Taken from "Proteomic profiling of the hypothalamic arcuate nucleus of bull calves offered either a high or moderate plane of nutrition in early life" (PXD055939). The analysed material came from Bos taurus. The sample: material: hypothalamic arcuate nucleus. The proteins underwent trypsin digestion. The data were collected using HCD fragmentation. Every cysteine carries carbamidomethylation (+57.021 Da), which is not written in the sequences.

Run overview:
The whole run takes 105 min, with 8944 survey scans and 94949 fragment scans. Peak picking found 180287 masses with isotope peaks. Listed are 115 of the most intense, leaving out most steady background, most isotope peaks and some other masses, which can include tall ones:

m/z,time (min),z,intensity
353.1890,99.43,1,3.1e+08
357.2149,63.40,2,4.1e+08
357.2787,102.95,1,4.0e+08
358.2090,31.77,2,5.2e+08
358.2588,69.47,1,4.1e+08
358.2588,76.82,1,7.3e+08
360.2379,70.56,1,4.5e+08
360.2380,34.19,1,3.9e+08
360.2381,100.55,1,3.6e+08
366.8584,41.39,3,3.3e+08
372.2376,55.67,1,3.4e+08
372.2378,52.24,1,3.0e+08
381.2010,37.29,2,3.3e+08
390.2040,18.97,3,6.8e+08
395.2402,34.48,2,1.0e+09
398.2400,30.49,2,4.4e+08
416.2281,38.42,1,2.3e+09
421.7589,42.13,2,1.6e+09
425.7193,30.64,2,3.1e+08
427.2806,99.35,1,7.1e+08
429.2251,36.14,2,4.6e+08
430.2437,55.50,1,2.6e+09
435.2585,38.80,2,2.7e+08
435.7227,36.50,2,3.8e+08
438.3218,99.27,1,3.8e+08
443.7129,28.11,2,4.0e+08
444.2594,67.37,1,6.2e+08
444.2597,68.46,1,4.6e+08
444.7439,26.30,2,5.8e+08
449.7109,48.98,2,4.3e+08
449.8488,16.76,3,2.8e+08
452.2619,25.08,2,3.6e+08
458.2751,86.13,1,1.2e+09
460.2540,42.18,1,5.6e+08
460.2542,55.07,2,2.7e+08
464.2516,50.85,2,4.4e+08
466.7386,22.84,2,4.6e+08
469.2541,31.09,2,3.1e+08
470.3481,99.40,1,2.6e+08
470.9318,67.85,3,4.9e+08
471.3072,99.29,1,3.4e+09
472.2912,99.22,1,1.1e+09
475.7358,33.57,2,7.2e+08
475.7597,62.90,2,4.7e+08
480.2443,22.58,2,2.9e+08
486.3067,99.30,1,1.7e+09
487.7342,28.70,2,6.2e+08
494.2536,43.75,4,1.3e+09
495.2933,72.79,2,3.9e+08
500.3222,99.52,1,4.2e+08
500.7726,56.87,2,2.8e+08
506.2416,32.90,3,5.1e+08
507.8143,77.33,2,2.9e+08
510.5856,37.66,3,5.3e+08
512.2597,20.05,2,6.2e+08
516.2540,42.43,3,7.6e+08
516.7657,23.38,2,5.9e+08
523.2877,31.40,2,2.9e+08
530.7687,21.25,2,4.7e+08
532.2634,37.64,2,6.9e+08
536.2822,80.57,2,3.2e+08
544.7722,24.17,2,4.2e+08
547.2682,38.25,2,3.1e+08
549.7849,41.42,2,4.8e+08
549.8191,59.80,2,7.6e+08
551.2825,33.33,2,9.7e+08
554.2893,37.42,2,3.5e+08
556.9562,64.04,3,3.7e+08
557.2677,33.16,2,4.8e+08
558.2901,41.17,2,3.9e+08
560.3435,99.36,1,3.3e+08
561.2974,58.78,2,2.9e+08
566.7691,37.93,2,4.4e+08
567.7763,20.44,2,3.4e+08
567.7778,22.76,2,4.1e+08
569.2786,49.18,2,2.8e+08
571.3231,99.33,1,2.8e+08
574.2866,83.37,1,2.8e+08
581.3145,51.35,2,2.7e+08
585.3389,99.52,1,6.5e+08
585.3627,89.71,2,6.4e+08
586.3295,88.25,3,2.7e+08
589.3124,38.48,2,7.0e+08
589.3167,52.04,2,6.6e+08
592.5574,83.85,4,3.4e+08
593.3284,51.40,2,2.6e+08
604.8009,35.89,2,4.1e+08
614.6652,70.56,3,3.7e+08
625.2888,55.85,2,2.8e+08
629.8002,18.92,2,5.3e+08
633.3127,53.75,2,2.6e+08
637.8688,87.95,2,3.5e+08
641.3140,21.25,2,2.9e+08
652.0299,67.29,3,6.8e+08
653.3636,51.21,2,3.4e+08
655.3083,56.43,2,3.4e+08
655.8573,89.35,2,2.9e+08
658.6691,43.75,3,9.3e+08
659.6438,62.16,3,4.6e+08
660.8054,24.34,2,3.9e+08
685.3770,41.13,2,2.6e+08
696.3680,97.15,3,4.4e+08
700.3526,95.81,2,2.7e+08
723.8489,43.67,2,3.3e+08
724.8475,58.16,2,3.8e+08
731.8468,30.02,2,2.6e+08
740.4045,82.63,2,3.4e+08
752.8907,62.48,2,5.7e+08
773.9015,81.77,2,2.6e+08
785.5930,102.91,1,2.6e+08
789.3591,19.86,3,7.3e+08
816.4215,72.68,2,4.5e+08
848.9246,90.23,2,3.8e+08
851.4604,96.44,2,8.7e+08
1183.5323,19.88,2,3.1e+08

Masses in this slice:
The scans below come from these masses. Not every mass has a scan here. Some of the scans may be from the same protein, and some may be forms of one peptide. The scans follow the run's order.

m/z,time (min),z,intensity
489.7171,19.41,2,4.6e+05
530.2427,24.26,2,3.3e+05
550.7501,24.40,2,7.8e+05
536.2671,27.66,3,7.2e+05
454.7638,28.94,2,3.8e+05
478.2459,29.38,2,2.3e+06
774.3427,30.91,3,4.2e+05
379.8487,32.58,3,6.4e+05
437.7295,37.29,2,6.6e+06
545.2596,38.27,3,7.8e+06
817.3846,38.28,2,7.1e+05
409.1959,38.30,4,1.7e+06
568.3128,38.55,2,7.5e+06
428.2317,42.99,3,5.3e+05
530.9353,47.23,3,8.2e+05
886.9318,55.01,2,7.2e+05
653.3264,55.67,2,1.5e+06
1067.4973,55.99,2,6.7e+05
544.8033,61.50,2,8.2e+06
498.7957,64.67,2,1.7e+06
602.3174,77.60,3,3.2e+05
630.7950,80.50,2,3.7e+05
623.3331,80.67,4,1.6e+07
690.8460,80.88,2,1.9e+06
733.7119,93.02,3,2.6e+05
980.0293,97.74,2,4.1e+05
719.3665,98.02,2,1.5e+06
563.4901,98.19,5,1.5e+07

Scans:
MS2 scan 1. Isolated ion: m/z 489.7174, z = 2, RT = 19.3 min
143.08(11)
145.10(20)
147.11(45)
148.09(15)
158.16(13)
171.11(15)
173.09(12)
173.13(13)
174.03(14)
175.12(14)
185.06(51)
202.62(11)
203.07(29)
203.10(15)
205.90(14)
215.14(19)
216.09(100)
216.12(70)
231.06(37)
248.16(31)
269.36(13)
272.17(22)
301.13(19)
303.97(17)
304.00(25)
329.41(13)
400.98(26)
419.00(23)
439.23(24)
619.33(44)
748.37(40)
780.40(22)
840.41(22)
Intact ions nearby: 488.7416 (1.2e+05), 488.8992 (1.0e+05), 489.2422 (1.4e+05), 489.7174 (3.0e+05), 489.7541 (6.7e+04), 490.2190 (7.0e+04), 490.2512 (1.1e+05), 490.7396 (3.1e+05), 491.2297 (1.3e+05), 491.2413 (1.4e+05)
Interpreted peaks: 147.11 [y1 +K]; 248.16 [y2 +T]; 619.33 [y5 +EEI]; 748.37 [y6 +E]; 231.06 [b2 +DD]; 203.07 [a2]
Candidate: DDEEEITK, strong
From: Tenascin (TNC, F1MRZ6)

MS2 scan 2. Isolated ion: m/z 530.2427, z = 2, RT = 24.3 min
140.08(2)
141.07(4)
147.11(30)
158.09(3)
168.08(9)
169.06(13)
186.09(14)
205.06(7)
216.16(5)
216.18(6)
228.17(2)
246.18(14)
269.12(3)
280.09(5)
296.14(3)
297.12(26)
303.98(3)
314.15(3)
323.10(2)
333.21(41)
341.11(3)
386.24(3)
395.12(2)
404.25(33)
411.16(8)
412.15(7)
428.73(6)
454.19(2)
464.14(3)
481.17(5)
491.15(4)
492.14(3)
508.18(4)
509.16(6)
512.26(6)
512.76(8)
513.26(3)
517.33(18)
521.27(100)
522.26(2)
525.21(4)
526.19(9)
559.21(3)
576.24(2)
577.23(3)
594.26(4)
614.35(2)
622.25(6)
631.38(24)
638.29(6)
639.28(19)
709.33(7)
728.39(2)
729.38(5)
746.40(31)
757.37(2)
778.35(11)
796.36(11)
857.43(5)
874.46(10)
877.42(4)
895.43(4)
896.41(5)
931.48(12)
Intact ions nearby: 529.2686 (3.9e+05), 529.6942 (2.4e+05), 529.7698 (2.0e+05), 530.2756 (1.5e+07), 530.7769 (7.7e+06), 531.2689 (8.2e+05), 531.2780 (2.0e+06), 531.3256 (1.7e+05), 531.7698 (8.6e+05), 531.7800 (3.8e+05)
Interpreted peaks: 896.41 [y8]; 158.09 [y1-NH3]
Candidate: YGETYAEAR, weak
From: Synaptotagmin-12 (SYT12, E1BEH9), if the peptide is right

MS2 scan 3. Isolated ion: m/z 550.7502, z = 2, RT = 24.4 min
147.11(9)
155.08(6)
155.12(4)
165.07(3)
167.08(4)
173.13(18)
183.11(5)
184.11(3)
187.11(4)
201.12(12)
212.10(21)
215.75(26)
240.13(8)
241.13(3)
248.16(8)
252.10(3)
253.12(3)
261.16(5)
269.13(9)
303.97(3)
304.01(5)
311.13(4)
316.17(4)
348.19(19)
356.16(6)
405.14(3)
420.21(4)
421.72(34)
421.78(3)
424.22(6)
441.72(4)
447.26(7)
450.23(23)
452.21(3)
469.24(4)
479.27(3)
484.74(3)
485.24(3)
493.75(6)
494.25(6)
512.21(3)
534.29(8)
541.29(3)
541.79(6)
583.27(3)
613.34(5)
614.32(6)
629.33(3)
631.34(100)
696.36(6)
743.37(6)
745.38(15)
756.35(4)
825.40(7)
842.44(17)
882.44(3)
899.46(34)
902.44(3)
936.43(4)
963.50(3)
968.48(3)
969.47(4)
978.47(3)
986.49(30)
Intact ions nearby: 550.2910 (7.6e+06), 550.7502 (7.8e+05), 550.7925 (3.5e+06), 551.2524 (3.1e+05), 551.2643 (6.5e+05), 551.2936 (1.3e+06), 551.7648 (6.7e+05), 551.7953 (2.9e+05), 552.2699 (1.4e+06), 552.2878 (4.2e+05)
Interpreted peaks: 147.11 [y1 +K]; 248.16 [y2 +T]; 420.21 [y4 +GD]; 583.27 [y5 +Y]; 696.36 [y6 +L]; 825.40 [y7 +E]; 405.14 [b3 +M[+15.9949]QE]; 936.43 [y8-NH3]; 212.10 [b2-CH4SO]
Candidate: M[+15.9949]QELYGDTK, strong
From: 17S U2 SnRNP complex component HTATSF1 (HTATSF1, A0A3Q1ML81)
Looks chimeric with: LSGPNPSVSNK, 2+, precursor 550.29. Ions: 201.12 [b2]; 261.16 [y2]; 348.19 [y3]; 447.26 [y4]; 469.24 [b5]; 534.29 [y5]; 631.34 [y6]; 745.38 [y7]; 842.44 [y8]; 899.46 [y9]; 986.49 [y10]

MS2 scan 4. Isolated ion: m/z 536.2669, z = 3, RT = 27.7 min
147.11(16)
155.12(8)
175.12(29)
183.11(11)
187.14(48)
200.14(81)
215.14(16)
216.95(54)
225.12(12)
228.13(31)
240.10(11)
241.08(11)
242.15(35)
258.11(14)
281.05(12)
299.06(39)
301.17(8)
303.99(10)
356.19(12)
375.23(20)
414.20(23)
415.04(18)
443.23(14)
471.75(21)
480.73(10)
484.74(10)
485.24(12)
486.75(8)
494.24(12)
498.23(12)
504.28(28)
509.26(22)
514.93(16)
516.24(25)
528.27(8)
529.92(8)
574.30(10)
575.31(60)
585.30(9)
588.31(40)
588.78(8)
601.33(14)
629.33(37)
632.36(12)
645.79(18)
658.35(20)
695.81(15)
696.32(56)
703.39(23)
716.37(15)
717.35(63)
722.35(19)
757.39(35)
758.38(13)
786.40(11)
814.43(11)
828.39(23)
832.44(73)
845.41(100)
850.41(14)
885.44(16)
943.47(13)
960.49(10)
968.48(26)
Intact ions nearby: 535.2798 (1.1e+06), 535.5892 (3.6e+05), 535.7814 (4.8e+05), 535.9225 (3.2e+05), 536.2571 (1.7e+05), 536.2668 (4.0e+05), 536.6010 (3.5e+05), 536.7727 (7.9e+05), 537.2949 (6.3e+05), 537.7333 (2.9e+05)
Interpreted peaks: 175.12 [y1 +R]; 375.23 [y3 +VT]; 504.28 [y4 +E]; 575.31 [y5 +A]; 722.35 [y6 +M[+15.9949]]; 850.41 [y7 +Q]; 516.24 [b4]; 629.33 [b5 +L]; 757.39 [b6 +Q]; 885.44 [b7 +Q]; 443.23 [b7++]; 658.35 [y6-CH4SO]; 480.73 [y8-H2O++]; 498.23 [b4-H2O]; 968.48 [b8-CH4SO]; 601.33 [a5]; 514.93 [parent-CH4SO+++]
Candidate: ERETLQQM[+15.9949]AEVTR, very strong
From: Glucosidase 2 subunit beta (PRKCSH, Q28034)
Looks chimeric with: NLQEGNLER, 2+, precursor 536.77. Ions: 228.13 [b2]; 356.19 [b3]; 588.31 [y5]; 717.35 [y6]; 845.41 [y7]

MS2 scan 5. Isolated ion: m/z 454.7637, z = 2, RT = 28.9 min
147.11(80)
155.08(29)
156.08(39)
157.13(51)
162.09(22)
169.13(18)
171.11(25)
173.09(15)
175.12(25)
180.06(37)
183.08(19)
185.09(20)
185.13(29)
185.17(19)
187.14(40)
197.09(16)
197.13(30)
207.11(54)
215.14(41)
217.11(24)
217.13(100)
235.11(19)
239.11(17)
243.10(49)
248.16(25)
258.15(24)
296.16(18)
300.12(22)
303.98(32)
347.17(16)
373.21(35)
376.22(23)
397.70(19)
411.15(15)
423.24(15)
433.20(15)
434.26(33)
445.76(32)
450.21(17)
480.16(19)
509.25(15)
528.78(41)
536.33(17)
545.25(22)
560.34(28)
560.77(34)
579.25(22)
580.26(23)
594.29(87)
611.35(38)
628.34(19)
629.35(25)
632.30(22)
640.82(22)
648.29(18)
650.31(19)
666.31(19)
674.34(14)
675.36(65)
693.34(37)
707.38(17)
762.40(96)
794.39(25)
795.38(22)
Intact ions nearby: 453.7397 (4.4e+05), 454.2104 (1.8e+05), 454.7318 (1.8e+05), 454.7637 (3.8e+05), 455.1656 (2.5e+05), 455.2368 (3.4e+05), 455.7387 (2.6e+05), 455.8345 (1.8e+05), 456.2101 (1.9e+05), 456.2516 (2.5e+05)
Interpreted peaks: 147.11 [y1 +K]; 373.21 [y3 +PE]; 239.11 [b2 +HT]; 423.24 [b4 +AL]; 536.33 [b5 +L]; 762.40 [b7 +PE]; 258.15 [y2-H2O]; 445.76 [parent-H2O++]
Candidate: HTALLPEK, weak
From: Zinc finger protein 277 (ZNF277, F6Q3F4), if the peptide is right

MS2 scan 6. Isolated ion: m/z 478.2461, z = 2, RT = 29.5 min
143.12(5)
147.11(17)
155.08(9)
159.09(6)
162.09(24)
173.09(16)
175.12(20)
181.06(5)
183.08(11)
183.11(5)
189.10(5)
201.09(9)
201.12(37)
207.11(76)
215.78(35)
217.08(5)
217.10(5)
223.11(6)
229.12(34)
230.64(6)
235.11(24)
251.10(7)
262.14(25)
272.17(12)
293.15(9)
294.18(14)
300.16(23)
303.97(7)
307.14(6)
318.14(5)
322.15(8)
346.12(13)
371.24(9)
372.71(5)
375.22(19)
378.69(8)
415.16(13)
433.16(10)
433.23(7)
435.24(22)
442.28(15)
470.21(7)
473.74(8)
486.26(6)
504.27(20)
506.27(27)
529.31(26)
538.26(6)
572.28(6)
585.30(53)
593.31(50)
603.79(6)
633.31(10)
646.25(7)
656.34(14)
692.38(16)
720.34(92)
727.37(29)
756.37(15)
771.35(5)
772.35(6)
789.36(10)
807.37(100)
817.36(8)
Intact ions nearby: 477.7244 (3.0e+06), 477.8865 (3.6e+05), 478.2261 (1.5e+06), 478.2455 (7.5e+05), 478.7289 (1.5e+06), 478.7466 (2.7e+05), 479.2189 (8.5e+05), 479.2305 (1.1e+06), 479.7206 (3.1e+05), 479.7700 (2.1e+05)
Interpreted peaks: 175.12 [y1 +R]; 272.17 [y2 +P]; 585.30 [y5 +PSE]; 293.15 [y5++]; 656.34 [y6 +A]; 727.37 [y7 +A]; 229.12 [b2 +DL]; 300.16 [b3 +A]; 201.12 [a2]
Candidate: DLAAPSEPR, very strong
From: Tenascin (TNC, F1MRZ6)
Looks chimeric with: FSSEELDK, 2+, precursor 477.72. Ions: 147.11 [y1]; 235.11 [b2]; 262.14 [y2]; 375.22 [y3]; 633.31 [y5]; 720.34 [y6]; 807.37 [y7]

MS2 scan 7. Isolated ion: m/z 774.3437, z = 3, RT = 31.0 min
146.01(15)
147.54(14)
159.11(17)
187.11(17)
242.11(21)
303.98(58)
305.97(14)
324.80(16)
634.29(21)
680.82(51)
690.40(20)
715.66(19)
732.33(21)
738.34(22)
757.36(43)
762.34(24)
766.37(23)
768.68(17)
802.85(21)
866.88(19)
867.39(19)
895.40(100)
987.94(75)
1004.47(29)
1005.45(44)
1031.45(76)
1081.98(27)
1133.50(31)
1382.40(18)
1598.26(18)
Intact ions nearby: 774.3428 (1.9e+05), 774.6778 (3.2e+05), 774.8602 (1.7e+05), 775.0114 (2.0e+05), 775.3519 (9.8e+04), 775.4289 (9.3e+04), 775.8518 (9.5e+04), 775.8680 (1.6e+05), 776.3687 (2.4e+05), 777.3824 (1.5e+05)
Interpreted peaks: 732.33 [y6]; 680.82 [y12++]; 738.34 [y13++ +D]; 802.85 [y14++ +E]; 866.88 [y15++ +Q]; 895.40 [y16++ +G]; 987.94 [y18++ +GQ]; 1031.45 [y19++ +S]; 1081.98 [y20++ +T]; 242.11 [b3-H2O]; 768.68 [parent-NH3+++]
Candidate: GTTSGQGQEDSRADQAANEWGR, strong
From: Serum amyloid A protein (SAA1, P35541)

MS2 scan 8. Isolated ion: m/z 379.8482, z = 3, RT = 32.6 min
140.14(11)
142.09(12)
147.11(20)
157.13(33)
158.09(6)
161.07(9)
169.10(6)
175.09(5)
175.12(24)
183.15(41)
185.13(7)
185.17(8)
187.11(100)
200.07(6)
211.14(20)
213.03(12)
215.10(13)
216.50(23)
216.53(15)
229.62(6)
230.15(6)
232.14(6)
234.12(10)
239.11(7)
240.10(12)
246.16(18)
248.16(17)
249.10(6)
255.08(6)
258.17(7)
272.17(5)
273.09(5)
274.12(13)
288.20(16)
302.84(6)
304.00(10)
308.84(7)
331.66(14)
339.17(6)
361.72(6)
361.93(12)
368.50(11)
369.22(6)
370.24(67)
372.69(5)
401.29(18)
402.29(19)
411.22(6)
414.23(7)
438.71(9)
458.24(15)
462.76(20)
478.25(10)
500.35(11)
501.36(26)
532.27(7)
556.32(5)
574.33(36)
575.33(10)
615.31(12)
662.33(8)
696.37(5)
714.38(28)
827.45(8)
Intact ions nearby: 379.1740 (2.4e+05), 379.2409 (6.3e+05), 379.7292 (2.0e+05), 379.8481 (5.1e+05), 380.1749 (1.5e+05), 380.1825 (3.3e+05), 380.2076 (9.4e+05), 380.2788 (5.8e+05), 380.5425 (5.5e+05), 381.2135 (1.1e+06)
Interpreted peaks: 147.11 [y1 +K]; 248.16 [y2 +T]; 411.22 [y3 +Y]; 662.33 [y5 +NH]; 331.66 [y5++]; 438.71 [y7++ +DV]; 230.15 [y2-H2O]; 372.69 [y6-NH3++]; 234.12 [a2]
Candidate: NFDVNHYTK, strong
From: VPS50 subunit of EARP/GARPII complex (VPS50, F1ML08)

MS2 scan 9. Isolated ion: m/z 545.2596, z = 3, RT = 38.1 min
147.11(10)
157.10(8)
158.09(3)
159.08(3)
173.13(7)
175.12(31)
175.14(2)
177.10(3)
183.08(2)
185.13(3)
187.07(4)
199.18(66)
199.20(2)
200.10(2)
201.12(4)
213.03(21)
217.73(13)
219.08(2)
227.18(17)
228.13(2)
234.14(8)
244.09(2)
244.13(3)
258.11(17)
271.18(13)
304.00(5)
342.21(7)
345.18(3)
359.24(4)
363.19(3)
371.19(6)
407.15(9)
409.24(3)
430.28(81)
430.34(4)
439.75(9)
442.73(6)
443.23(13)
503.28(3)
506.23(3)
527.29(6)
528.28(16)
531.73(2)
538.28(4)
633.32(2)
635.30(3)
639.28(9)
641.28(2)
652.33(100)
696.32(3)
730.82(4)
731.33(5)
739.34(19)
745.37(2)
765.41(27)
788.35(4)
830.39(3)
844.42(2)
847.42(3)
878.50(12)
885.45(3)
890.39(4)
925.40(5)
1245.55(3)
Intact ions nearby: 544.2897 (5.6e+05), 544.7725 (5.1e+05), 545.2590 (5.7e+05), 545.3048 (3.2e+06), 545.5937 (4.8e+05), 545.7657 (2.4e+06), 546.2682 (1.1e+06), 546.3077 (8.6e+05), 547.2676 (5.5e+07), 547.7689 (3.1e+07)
Interpreted peaks: 147.11 [y1 +K]; 234.14 [y2 +S]; 363.19 [y3 +E]; 641.28 [y5 +YD]; 788.35 [y6 +F]; 925.40 [y7 +H]; 639.28 [y10++ +TNH]; 739.34 [y12++ +SL]; 157.10 [b2 +GV]; 244.13 [b3 +S]; 345.18 [y3-H2O]; 730.82 [y12-NH3++]; 731.33 [y12-NH3++ isotope]
Candidate: GVSLTNHHFYDESK, strong
From: Glucosidase 2 subunit beta (PRKCSH, Q28034)

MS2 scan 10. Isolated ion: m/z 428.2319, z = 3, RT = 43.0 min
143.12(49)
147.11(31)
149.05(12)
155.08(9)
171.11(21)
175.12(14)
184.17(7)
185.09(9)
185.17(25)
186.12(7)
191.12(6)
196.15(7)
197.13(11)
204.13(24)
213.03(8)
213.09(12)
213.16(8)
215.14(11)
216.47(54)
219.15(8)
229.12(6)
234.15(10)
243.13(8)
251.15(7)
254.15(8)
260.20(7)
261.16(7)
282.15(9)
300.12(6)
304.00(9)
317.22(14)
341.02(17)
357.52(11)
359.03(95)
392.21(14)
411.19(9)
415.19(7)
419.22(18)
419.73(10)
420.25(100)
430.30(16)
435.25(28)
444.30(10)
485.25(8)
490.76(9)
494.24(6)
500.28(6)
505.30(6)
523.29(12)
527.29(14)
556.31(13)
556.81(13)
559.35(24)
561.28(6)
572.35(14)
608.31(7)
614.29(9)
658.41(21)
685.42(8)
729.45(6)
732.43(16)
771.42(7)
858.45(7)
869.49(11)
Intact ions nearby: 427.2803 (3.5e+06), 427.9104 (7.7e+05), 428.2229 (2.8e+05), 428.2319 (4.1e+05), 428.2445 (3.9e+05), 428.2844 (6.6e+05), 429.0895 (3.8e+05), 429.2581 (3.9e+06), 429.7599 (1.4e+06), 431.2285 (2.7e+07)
Interpreted peaks: 147.11 [y1 +K]; 261.16 [y2 +N]; 561.28 [y4 +YH]; 858.45 [y7 +SPL]; 357.52 [y9+++ +PD]; 213.16 [b2 +VL]; 185.17 [a2]
Candidate: VLPDSPLYHNK, strong
From: Sphingomyelin phosphodiesterase 4 (SMPD4, F1MBU2)

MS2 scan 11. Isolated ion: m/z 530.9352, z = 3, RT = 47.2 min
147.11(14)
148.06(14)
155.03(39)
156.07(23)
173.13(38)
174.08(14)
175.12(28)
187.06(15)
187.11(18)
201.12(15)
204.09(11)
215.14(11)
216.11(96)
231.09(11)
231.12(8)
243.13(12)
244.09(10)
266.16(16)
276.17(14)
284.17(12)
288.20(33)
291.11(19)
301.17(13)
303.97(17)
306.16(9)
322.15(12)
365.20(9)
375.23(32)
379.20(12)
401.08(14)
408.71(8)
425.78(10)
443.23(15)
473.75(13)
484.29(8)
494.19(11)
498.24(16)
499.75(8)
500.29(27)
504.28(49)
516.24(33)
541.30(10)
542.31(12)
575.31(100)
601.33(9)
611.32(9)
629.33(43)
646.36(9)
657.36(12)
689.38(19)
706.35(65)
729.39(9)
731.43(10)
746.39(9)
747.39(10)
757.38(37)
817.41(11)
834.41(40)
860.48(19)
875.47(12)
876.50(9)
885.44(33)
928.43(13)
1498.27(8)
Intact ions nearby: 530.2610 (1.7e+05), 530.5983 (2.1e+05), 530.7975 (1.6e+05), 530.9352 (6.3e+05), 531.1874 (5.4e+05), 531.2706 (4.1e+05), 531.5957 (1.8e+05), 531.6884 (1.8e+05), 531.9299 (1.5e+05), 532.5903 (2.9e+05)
Against scan 4, the neutral mass is about 16.00 Da lighter. Shared peaks include scan 4's b5, b6, b7, b7++, y1, y3, y4 and y5. Shifted by that mass: that scan's y6 to 706.35, y7 to 834.41.
Interpreted peaks: 175.12 [y1 +R]; 276.17 [y2 +T]; 375.23 [y3 +V]; 504.28 [y4 +E]; 575.31 [y5 +A]; 706.35 [y6 +M]; 834.41 [y7 +Q]; 516.24 [b4]; 629.33 [b5 +L]; 757.38 [b6 +Q]; 379.20 [b6++]; 885.44 [b7 +Q]; 443.23 [b7++]; 408.71 [y7-H2O++]; 498.24 [b4-H2O]; 611.32 [b5-H2O]; 306.16 [b5-H2O++]; 499.75 [b8-H2O++]; 601.33 [a5]; 729.39 [a6]; 173.13 [int VT-CO]; 201.12 [int VT]; 215.14 [int TL]; 500.29 [int RETL]
Candidate: ERETLQQMAEVTR, very strong
From: Glucosidase 2 subunit beta (PRKCSH, Q28034)

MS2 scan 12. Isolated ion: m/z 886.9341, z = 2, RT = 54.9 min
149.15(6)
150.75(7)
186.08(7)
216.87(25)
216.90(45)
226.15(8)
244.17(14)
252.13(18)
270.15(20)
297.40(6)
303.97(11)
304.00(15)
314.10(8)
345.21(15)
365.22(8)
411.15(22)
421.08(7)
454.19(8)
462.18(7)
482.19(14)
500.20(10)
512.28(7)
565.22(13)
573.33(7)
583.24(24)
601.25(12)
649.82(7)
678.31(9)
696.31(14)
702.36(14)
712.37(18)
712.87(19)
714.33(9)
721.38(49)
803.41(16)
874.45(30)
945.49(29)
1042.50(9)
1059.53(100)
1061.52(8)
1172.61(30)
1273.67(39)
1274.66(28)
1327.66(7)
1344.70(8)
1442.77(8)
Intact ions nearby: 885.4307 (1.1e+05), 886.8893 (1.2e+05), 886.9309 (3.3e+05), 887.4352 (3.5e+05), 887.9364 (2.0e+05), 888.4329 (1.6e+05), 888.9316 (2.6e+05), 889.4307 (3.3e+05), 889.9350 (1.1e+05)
Interpreted peaks: 244.17 [y2 +PK]; 345.21 [y3 +T]; 702.36 [y6 +ELD]; 803.41 [y7 +T]; 874.45 [y8 +A]; 945.49 [y9 +A]; 1059.53 [y10 +N]; 1172.61 [y11 +I]; 1273.67 [y12 +T]; 1344.70 [y13 +A]; 721.38 [y14++ +P]; 500.20 [b5]; 601.25 [b6 +T]; 714.33 [b7 +I]; 226.15 [y2-H2O]; 1042.50 [y10-NH3]; 1327.66 [y13-NH3]; 712.37 [y14-H2O++]; 712.87 [y14-NH3++]; 314.10 [b3-H2O]; 411.15 [b4-H2O]; 482.19 [b5-H2O]; 583.24 [b6-H2O]; 696.31 [b7-H2O]; 252.13 [int PAT-H2O]; 270.15 [int PAT]
Candidate: ESDPATINAATELDTPK, very strong
From: Tenascin (TNC, F1MRZ6)

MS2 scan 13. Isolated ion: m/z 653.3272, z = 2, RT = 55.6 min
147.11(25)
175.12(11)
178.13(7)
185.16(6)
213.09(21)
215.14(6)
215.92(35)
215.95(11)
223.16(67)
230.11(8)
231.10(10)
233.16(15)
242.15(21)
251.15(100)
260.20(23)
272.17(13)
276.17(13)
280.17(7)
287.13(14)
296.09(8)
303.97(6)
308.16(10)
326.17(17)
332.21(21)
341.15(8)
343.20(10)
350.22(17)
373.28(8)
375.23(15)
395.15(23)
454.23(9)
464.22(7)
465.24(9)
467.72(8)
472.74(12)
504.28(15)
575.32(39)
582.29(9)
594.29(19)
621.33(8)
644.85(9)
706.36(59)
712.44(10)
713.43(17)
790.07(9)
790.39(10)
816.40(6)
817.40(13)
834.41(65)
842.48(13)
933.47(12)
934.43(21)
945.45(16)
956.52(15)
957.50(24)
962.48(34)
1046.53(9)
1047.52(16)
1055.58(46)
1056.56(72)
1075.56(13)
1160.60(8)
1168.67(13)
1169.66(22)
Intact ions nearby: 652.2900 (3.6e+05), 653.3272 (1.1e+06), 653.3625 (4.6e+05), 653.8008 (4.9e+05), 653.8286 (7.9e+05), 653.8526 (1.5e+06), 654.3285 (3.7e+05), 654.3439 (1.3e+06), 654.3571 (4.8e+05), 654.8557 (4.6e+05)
Compared with scan 11, this peptide measures about 285.14 Da lighter. The peaks in common include scan 11's y1, y2, y3, y4, y5, y6 and y7. Shifted by that mass: that scan's b4 to 231.10 (b2 here).
Interpreted peaks: 175.12 [y1 +R]; 276.17 [y2 +T]; 375.23 [y3 +V]; 504.28 [y4 +E]; 575.32 [y5 +A]; 706.36 [y6 +M]; 834.41 [y7 +Q]; 962.48 [y8 +Q]; 1075.56 [y9 +L]; 231.10 [b2 +ET]; 816.40 [y7-H2O]; 817.40 [y7-NH3]; 945.45 [y8-NH3]; 472.74 [y8-H2O++]; 213.09 [b2-H2O]; 326.17 [b3-H2O]; 454.23 [b4-H2O]; 582.29 [b5-H2O]; 343.20 [int TLQ]
Candidate: ETLQQMAEVTR, very strong
From: Glucosidase 2 subunit beta (PRKCSH, Q28034)
Looks chimeric with: HLVDEPQNLIK, 2+, precursor 653.36. Ions: 147.11 [y1]; 251.15 [b2]; 260.20 [y2]; 350.22 [b3]; 373.28 [y3]; 465.24 [b4]; 594.29 [b5]; 712.44 [y6]; 1046.53 [b9]; 1055.58 [y9]

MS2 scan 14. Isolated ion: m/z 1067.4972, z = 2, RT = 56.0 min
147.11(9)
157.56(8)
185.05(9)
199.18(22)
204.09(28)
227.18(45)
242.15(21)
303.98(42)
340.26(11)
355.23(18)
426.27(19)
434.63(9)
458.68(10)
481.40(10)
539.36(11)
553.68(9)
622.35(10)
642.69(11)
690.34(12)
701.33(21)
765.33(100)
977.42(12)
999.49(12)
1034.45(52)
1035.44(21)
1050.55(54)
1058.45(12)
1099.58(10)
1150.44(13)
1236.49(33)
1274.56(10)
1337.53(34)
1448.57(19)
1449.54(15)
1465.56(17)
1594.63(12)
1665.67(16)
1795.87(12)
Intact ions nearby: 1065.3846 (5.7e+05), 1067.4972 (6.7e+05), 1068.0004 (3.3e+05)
Interpreted peaks: 147.11 [y1 +K]; 765.33 [y6]; 977.42 [y8 +PD]; 1034.45 [y9 +G]; 1236.49 [y11 +SD]; 1337.53 [y12 +T]; 1594.63 [y14 +EQ]; 1665.67 [y15 +A]; 227.18 [b2 +LL]; 340.26 [b3 +I]; 539.36 [b5 +QA]; 1099.58 [b10]; 701.33 [y6-CH4SO]; 1448.57 [y13-NH3]; 199.18 [a2]; 242.15 [int IQ]
Candidate: LLIQAEQTSDGPDPCDM[+15.9949]VK at M+1, strong; alternatively LLIQAEQTSDGPDP[+15.9949]CDMVK at M+1, very weak
From: Calcium voltage-gated channel auxiliary subunit alpha2delta 1 (CACNA2D1, A0AAA9TH89)

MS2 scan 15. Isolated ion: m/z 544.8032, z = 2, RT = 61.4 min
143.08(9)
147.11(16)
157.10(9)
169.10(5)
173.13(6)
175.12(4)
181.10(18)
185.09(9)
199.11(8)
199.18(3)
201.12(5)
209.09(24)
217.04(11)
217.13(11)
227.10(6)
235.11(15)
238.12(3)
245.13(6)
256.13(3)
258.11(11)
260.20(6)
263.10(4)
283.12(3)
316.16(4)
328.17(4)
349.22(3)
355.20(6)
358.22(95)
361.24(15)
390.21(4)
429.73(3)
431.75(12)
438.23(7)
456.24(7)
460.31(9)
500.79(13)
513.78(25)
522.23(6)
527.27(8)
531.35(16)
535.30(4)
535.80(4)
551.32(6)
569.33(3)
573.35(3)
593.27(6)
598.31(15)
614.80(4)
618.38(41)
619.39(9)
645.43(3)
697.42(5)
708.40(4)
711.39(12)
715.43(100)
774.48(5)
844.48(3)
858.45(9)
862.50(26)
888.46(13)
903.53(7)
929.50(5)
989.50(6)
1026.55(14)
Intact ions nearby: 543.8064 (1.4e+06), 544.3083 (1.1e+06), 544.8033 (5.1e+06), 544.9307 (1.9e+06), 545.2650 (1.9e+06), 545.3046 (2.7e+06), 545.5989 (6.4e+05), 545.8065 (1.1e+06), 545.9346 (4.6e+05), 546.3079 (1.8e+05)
Interpreted peaks: 147.11 [y1 +K]; 260.20 [y2 +I]; 361.24 [y3 +T]; 460.31 [y4 +V]; 531.35 [y5 +A]; 618.38 [y6 +S]; 715.43 [y7 +P]; 358.22 [y7++]; 862.50 [y8 +F]; 431.75 [y8++]; 227.10 [b2 +EP]; 697.42 [y7-H2O]; 349.22 [y7-H2O++]; 209.09 [b2-H2O]; 199.11 [a2]; 535.80 [parent-H2O++]; 157.10 [int PS-CO]; 173.13 [int VT-CO]; 185.09 [int PS]; 201.12 [int VT]; 217.13 [int PF-CO]; 238.12 [int PSA-H2O]; 245.13 [int PF]; 256.13 [int PSA]; 355.20 [int PSAV]; 456.24 [int PSAVT]; 569.33 [int PSAVTI]
Candidate: EPFPSAVTIK, very strong
From: Calcium voltage-gated channel auxiliary subunit alpha2delta 1 (CACNA2D1, A0AAA9TH89)

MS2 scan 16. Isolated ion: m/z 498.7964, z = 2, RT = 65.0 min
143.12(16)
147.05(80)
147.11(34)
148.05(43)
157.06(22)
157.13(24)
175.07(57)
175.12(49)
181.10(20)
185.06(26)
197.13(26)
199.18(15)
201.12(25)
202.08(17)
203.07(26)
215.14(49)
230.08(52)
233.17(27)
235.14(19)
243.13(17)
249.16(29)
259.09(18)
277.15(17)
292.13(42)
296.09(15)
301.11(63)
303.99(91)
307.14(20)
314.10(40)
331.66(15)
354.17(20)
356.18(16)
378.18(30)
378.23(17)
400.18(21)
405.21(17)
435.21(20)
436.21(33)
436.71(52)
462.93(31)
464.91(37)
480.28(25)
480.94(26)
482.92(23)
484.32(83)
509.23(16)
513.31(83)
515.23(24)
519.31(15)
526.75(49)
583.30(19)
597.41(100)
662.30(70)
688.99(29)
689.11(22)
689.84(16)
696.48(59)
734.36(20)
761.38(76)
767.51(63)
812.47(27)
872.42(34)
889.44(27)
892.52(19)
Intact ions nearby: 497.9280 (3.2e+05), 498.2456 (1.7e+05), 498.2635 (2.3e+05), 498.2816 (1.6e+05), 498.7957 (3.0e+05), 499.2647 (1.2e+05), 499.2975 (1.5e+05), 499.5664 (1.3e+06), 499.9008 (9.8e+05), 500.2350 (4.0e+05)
Interpreted peaks: 175.12 [y1 +R]; 484.32 [y4 +PLV]; 597.41 [y5 +L]; 696.48 [y6 +V]; 767.51 [y7 +A]; 230.08 [b2 +ND]; 301.11 [b3 +A]; 400.18 [b4 +V]; 202.08 [a2]
Candidate: NDAVLPLVR, very strong
From: Ras GTPase-activating protein 2 (RASA2, F1N795)

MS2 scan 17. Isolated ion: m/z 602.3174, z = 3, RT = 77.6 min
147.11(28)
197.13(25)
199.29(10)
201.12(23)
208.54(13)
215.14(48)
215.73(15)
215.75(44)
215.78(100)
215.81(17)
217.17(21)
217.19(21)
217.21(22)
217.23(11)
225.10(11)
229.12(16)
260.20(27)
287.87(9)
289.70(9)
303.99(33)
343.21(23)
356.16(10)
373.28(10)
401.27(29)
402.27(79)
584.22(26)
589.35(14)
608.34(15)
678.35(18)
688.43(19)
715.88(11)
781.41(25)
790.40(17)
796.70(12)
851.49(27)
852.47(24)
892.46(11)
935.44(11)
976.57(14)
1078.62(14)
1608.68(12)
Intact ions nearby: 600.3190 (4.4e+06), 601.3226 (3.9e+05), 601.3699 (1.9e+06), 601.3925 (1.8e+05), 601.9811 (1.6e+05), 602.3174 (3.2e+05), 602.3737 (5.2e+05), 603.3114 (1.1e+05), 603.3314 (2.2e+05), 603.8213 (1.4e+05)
Interpreted peaks: 147.11 [y1 +K]; 260.20 [y2 +L]; 373.28 [y3 +L]; 589.35 [y5 +DT]; 688.43 [y6 +V]; 851.49 [y7 +Y]; 1078.62 [y9 +NI]; 608.34 [y10++ +H]; 715.88 [y12++ +SQ]; 781.41 [y13++ +M]; 356.16 [b3-H2O]; 935.44 [b8-H2O]; 215.14 [a2]
Candidate: EIMSQHNIYVDTLLK at M+1, very strong
From: VPS50 subunit of EARP/GARPII complex (VPS50, F1ML08)

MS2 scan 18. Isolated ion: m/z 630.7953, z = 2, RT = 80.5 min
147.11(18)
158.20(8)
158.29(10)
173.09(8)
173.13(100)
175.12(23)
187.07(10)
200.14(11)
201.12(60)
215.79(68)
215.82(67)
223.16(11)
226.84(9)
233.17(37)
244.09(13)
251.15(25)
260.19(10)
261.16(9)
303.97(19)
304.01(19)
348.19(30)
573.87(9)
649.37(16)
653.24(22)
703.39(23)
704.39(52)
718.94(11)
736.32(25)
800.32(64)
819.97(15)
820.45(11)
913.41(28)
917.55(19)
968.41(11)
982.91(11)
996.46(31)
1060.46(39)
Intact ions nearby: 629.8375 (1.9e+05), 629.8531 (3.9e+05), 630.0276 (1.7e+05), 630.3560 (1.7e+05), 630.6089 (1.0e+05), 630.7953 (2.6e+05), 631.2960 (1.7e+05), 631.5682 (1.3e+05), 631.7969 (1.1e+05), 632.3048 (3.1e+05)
Interpreted peaks: 147.11 [y1 +K]; 653.24 [y5]; 800.32 [y6 +F]; 913.41 [y7 +I]; 1060.46 [y8 +F]; 201.12 [b2 +SI]; 348.19 [b3 +F]; 736.32 [y6-CH4SO]; 173.13 [a2]
Candidate: SIFIFDEM[+15.9949]DK, strong; alternatively SLFLFDEM[+15.9949]DK, very weak
From: Torsin-1A (TOR1A, A0A3Q1MQM0)

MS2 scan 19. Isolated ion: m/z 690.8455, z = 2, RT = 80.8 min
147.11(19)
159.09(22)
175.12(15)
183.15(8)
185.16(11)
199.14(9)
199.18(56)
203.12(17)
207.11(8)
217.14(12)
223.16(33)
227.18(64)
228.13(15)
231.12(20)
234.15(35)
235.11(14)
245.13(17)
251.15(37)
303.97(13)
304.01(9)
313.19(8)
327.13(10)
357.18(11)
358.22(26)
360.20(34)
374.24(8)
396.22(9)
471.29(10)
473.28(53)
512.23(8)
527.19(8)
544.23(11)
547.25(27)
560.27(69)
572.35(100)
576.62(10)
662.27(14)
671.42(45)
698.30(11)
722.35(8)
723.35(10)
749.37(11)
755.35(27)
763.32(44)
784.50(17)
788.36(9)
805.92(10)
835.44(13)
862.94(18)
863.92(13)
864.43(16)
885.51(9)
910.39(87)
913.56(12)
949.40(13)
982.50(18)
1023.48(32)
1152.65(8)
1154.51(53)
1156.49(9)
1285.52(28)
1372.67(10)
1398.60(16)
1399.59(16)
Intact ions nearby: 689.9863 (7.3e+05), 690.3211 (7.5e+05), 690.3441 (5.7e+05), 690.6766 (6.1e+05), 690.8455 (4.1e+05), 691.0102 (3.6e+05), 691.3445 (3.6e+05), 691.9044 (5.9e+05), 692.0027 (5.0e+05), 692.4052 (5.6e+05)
Interpreted peaks: 175.12 [y1 +R]; 547.25 [y5]; 662.27 [y6 +D]; 763.32 [y7 +T]; 910.39 [y8 +F]; 1023.48 [y9 +L]; 1154.51 [y10 +M]; 227.18 [b2 +II]; 358.22 [b3 +M]; 471.29 [b4 +L]; 199.18 [a2]
Candidate: IIMLFTDGGEER, very strong
From: Calcium voltage-gated channel auxiliary subunit alpha2delta 1 (CACNA2D1, A0AAA9TH89)
Looks chimeric with: GTWESHPETMELVVLQGR, 3+, precursor 690.34. Ions: 360.20 [y3]; 473.28 [y4]; 572.35 [y5]; 671.42 [y6]; 784.50 [y7]; 1285.52 [b11]; 1398.60 [b12]

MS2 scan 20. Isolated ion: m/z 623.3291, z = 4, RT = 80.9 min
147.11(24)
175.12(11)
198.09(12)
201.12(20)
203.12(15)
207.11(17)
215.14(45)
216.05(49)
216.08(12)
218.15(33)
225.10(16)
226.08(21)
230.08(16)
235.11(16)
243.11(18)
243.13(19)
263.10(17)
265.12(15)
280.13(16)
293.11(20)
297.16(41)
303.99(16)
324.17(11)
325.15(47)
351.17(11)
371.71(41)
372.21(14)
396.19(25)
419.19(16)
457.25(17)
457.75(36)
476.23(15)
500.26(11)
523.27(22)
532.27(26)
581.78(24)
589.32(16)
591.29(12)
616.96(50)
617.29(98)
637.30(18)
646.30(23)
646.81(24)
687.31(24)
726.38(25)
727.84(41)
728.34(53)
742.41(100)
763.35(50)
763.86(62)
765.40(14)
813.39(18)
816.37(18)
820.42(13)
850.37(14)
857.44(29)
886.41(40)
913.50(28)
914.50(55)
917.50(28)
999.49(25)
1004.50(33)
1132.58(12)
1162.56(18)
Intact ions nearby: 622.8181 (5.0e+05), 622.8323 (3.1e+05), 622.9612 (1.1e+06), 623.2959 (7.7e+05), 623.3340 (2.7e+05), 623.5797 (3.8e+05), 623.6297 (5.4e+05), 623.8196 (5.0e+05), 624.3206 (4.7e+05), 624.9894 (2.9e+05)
Interpreted peaks: 175.12 [y1 +R]; 765.40 [y15++]; 591.29 [b5]; 523.27 [b10-NH3++]
Candidate: HLPDQLASVTGISSSDLSLGHVTR, weak
From: Sedoheptulokinase (CARKL, Q1JPE3), if the peptide is right
Looks chimeric with: QNVAYEYLCHLEEAK, 3+, precursor 622.96. Ions: 147.11 [y1]; 218.15 [y2]; 243.11 [b2]; 476.23 [y4]; 589.32 [y5]; 726.38 [y6]; 886.41 [y7]; 999.49 [y8]; 1162.56 [y9]

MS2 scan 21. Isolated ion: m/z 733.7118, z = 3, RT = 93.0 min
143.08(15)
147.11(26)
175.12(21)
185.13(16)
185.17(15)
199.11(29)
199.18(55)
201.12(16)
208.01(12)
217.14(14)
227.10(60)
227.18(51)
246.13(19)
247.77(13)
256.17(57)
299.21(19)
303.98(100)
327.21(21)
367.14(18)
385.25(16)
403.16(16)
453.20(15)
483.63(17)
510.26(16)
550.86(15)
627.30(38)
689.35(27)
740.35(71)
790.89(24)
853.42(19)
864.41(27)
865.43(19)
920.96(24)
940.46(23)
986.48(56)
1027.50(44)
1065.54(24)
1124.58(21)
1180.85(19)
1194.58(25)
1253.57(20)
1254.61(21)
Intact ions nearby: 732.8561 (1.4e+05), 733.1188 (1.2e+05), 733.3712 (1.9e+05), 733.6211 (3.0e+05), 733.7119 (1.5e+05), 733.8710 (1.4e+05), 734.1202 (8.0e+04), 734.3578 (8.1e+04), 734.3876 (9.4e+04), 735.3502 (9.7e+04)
Interpreted peaks: 147.11 [y1 +K]; 740.35 [y13++]; 790.89 [y14++ +T]; 864.41 [y15++ +F]; 920.96 [y16++ +L]; 986.48 [y17++ +M]; 227.18 [b2 +II]; 199.18 [a2]
Candidate: IIMLFTDGGEERAQEIFTK at M+1, strong
From: Calcium voltage-gated channel auxiliary subunit alpha2delta 1 (CACNA2D1, A0AAA9TH89)

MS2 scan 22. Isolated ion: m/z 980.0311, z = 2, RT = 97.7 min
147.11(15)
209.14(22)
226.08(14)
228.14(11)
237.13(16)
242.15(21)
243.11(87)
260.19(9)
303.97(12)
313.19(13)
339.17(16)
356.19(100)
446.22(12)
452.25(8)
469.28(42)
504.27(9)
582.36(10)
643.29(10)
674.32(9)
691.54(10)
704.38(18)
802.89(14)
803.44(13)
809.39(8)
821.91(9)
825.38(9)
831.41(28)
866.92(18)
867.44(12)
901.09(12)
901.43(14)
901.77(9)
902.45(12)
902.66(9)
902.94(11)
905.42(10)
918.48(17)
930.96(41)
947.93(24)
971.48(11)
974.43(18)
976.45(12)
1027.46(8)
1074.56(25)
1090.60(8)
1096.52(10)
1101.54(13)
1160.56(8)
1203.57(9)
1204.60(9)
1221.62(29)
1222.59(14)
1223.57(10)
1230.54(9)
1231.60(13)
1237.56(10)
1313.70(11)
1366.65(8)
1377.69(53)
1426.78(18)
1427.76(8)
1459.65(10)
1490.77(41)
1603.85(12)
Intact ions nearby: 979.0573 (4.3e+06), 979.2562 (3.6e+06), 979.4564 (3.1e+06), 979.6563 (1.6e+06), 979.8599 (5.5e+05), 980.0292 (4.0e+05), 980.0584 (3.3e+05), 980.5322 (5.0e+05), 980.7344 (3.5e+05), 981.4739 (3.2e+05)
Interpreted peaks: 147.11 [y1 +K]; 260.19 [y2 +I]; 504.27 [y4 +ED]; 704.38 [y6 +SL]; 803.44 [y7 +V]; 918.48 [y8 +D]; 1074.56 [y10 +GV]; 1221.62 [y11 +M[+15.9949]]; 1377.69 [y13 +GV]; 1490.77 [y14 +L]; 1603.85 [y15 +I]; 243.11 [b2 +NQ]; 356.19 [b3 +L]; 469.28 [b4 +I]; 582.36 [b5 +L]; 1203.57 [y11-H2O]; 1313.70 [y13-CH4SO]; 1426.78 [y14-CH4SO]; 226.08 [b2-NH3]; 339.17 [b3-NH3]; 452.25 [b4-NH3]; 242.15 [int QL]
Candidate: NQLILGVM[+15.9949]GVDVSLEDIK, very strong
From: Calcium voltage-gated channel auxiliary subunit alpha2delta 1 (CACNA2D1, A0AAA9TH89)

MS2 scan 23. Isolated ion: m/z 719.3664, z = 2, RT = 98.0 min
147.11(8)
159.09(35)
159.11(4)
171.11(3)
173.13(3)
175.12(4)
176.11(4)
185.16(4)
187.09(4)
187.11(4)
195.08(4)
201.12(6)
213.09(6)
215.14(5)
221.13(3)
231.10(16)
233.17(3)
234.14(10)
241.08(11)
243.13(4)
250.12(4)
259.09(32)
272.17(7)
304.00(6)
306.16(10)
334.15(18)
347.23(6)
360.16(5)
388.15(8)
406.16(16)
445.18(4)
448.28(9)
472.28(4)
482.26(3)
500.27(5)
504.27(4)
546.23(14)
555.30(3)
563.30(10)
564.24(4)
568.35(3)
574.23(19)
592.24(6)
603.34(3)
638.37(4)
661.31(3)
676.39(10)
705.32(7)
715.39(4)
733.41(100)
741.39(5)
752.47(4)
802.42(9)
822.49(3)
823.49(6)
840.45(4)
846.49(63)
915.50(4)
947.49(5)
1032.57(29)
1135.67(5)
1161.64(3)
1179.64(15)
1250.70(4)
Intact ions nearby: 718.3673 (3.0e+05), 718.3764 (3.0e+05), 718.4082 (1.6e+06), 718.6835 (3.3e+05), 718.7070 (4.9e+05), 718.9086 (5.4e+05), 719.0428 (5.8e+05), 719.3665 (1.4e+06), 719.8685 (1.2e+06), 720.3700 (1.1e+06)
Interpreted peaks: 147.11 [y1 +K]; 234.14 [y2 +S]; 347.23 [y3 +L]; 448.28 [y4 +T]; 563.30 [y5 +D]; 676.39 [y6 +L]; 733.41 [y7 +G]; 846.49 [y8 +L]; 1032.57 [y9 +W]; 1179.64 [y10 +F]; 259.09 [b2 +EE]; 406.16 [b3 +F]; 592.24 [b4 +W]; 705.32 [b5 +L]; 715.39 [y7-H2O]; 241.08 [b2-H2O]; 388.15 [b3-H2O]; 574.23 [b4-H2O]; 231.10 [a2]; 171.11 [int LG]; 173.13 [int LS-CO]; 201.12 [int LS]; 215.14 [int TL]; 306.16 [int FW-CO]; 334.15 [int FW]; 159.09 [imm. W]
Candidate: EEFWLGLDTLSK, very strong
From: Tenascin (TNC, F1MRZ6)
Looks chimeric with: HHITIAEIYETELVDIEK, 3+, precursor 718.38. Ions: 504.27 [y4]; 603.34 [y5]; 802.42 [b7]; 915.50 [b8]

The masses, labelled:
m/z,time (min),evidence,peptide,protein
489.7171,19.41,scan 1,DDEEEITK,TNC
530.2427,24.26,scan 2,YGETYAEAR (uncertain),"SYT12, if the peptide is right"
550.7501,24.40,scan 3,M[+15.9949]QELYGDTK,HTATSF1
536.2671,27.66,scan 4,ERETLQQM[+15.9949]AEVTR,PRKCSH
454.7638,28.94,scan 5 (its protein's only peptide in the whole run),HTALLPEK (only a guess),"ZNF277, if the peptide is right (rests on one peptide)"
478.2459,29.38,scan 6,DLAAPSEPR,TNC
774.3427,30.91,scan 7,GTTSGQGQEDSRADQAANEWGR,SAA1
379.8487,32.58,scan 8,NFDVNHYTK,VPS50
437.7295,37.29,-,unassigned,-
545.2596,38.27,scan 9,GVSLTNHHFYDESK,PRKCSH
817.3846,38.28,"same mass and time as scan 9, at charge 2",GVSLTNHHFYDESK,PRKCSH
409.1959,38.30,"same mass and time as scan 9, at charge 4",GVSLTNHHFYDESK,PRKCSH
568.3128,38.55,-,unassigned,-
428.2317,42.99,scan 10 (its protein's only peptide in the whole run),VLPDSPLYHNK,SMPD4 (rests on one peptide)
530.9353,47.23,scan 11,ERETLQQMAEVTR,PRKCSH
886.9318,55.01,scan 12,ESDPATINAATELDTPK,TNC
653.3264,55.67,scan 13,ETLQQMAEVTR,PRKCSH
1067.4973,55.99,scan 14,LLIQAEQTSDGPDPCDM[+15.9949]VK at M+1 (site uncertain),CACNA2D1
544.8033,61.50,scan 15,EPFPSAVTIK,CACNA2D1
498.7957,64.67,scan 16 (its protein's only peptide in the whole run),NDAVLPLVR,RASA2 (rests on one peptide)
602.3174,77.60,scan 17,EIMSQHNIYVDTLLK at M+1,VPS50
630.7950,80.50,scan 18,SIFIFDEM[+15.9949]DK,TOR1A
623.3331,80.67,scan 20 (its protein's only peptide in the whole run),HLPDQLASVTGISSSDLSLGHVTR (uncertain),"CARKL, if the peptide is right (rests on one peptide)"
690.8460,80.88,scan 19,IIMLFTDGGEER,CACNA2D1
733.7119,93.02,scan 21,IIMLFTDGGEERAQEIFTK at M+1,CACNA2D1
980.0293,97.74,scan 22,NQLILGVM[+15.9949]GVDVSLEDIK,CACNA2D1
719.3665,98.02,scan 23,EEFWLGLDTLSK,TNC
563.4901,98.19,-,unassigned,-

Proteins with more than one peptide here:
- Scans 1, 6, 12 and 23: 4 peptides of Tenascin (TNC, F1MRZ6). These scans cover residues 76-84, 752-759, 973-989 and 2235-2246 of its 2384 residues.
- Scans 4, 9, 11 and 13: 3 peptides of Glucosidase 2 subunit beta (PRKCSH, Q28034). These scans cover residues 21-34 and 122-134 of its 533 residues.
- Scans 8 and 17: 2 peptides of VPS50 subunit of EARP/GARPII complex (VPS50, F1ML08). These scans cover residues 247-255 and 833-847 of its 990 residues.
- Scans 14, 15, 19, 21 and 22: 5 peptides of Calcium voltage-gated channel auxiliary subunit alpha2delta 1 (CACNA2D1, A0AAA9TH89). These scans cover residues 25-34, 357-375, 481-498 and 1030-1048 of its 1103 residues.